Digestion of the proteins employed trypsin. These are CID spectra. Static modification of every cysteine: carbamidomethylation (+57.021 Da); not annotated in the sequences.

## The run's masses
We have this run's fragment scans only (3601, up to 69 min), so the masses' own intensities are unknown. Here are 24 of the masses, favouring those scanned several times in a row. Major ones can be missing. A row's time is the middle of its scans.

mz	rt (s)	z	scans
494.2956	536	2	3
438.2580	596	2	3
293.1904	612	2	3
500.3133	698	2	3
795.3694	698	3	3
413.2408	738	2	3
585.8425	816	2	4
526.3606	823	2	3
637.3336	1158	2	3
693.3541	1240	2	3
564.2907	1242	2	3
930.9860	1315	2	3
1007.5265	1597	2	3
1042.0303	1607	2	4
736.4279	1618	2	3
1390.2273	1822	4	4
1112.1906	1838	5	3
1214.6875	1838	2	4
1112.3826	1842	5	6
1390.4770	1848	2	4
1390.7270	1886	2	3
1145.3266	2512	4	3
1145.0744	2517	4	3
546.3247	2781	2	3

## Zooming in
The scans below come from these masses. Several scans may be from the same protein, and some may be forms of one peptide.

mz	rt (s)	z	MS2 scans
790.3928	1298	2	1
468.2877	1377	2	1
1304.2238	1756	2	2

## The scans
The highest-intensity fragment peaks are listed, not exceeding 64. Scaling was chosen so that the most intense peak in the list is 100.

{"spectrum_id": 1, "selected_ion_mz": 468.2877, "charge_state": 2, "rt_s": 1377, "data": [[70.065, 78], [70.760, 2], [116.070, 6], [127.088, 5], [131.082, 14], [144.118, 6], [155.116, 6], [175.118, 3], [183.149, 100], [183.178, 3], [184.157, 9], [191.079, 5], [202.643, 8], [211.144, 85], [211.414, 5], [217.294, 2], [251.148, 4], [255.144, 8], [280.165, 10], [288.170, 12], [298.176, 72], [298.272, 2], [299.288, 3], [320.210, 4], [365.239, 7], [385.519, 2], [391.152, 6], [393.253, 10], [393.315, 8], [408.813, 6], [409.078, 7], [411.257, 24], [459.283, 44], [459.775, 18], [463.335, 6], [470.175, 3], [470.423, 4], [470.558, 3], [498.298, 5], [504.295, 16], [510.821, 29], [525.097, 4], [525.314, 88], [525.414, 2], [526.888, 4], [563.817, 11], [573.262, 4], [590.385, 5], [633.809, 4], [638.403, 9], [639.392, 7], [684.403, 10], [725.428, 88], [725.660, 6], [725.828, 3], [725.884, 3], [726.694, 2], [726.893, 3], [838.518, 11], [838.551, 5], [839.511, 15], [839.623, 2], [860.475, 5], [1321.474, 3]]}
Assigned peaks: 70.065 (Imm-P) | 175.118 (y1+) | 183.149 (a2+) | 211.144 (b2+) | 255.144 (y2-NH3+) | 280.165 (b3-H2O+) | 298.176 (b3+) | 393.253 (b4-H2O+) | 411.257 (b4+) | 459.283 (parent-H2O++) | 459.775 (parent-NH3++) | 525.314 (y5+) | 638.403 (y6+) | 725.428 (y7+) | 838.518 (y8+)
Best match: PLSLPVGPR
ID confidence: firm

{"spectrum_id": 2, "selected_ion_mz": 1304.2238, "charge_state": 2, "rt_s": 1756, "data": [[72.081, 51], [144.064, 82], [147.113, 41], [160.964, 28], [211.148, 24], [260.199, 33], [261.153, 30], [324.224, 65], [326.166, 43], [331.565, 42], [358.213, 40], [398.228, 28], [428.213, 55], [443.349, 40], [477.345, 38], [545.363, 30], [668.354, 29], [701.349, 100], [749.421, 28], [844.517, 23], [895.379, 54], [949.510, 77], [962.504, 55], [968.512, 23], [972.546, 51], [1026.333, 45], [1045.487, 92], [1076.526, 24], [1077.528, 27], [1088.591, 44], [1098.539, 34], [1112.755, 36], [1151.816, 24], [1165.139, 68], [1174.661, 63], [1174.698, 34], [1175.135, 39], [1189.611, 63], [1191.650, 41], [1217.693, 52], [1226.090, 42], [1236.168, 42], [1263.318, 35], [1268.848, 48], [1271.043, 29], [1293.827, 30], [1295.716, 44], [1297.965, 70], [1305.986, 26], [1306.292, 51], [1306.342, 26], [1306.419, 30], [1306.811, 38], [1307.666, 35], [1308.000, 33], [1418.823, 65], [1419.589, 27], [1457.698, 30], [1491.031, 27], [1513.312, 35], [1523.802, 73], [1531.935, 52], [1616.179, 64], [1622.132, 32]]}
Assigned peaks: 72.081 (Imm-V) | 147.113 (y1+) | 260.199 (y2+) | 358.213 (b3+) | 428.213 (internal QIDA) | 545.363 (y5+) | 844.517 (y8+) | 1076.526 (b11+) | 1077.528 (b11+ M+1) | 1088.591 (b21++) | 1165.139 (y23-H2O++) | 1189.611 (b12+) | 1295.716 (parent-NH3++) | 1418.823 (y13+) | 1531.935 (y14+)
Best match: FLPISSSSAADIPVHIQIDAITALK
ID confidence: good

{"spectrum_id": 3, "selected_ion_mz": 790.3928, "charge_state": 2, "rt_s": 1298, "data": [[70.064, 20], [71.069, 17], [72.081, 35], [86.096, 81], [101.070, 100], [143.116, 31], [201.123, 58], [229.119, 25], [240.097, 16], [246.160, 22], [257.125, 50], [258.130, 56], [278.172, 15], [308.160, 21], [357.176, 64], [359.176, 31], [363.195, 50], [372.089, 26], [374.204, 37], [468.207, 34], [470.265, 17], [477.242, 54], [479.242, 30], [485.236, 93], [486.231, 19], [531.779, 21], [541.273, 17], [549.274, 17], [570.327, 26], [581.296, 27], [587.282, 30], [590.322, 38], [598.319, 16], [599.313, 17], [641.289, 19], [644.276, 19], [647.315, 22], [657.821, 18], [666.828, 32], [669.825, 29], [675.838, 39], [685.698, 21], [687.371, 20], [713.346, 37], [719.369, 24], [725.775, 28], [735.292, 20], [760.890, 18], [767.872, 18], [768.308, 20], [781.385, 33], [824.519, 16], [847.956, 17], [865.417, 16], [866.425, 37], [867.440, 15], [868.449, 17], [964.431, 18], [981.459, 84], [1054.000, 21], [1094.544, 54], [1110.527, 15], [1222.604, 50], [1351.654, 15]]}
Assigned peaks: 86.096 (Imm-L/I) | 101.070 (Imm-Q) | 201.123 (a2+) | 229.119 (b2+) | 257.125 (internal QQ) | 357.176 (b3+) | 363.195 (y3+) | 468.207 (b4-NH3+) | 477.242 (y4+) | 485.236 (b4+) | 570.327 (a5+) | 581.296 (b5-NH3+) | 590.322 (y5+) | 598.319 (b5+) | 666.828 (y11-H2O++) | 675.838 (y11++) | 713.346 (b6+) | 719.369 (y6+) | 781.385 (parent-NH3++) | 866.425 (y7+) | 964.431 (y8-NH3+) | 981.459 (y8+) | 1094.544 (y9+) | 1222.604 (y10+)
Best match: DIQQLDFELNSTR via the M+1 peak
ID confidence: good
Source protein: Mitochondria-eating protein (SPATA18, A0A3Q2GWW7)

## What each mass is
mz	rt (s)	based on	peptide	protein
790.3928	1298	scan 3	DIQQLDFELNSTR via the M+1 peak	SPATA18
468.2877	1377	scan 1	PLSLPVGPR	-
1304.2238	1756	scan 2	FLPISSSSAADIPVHIQIDAITALK	-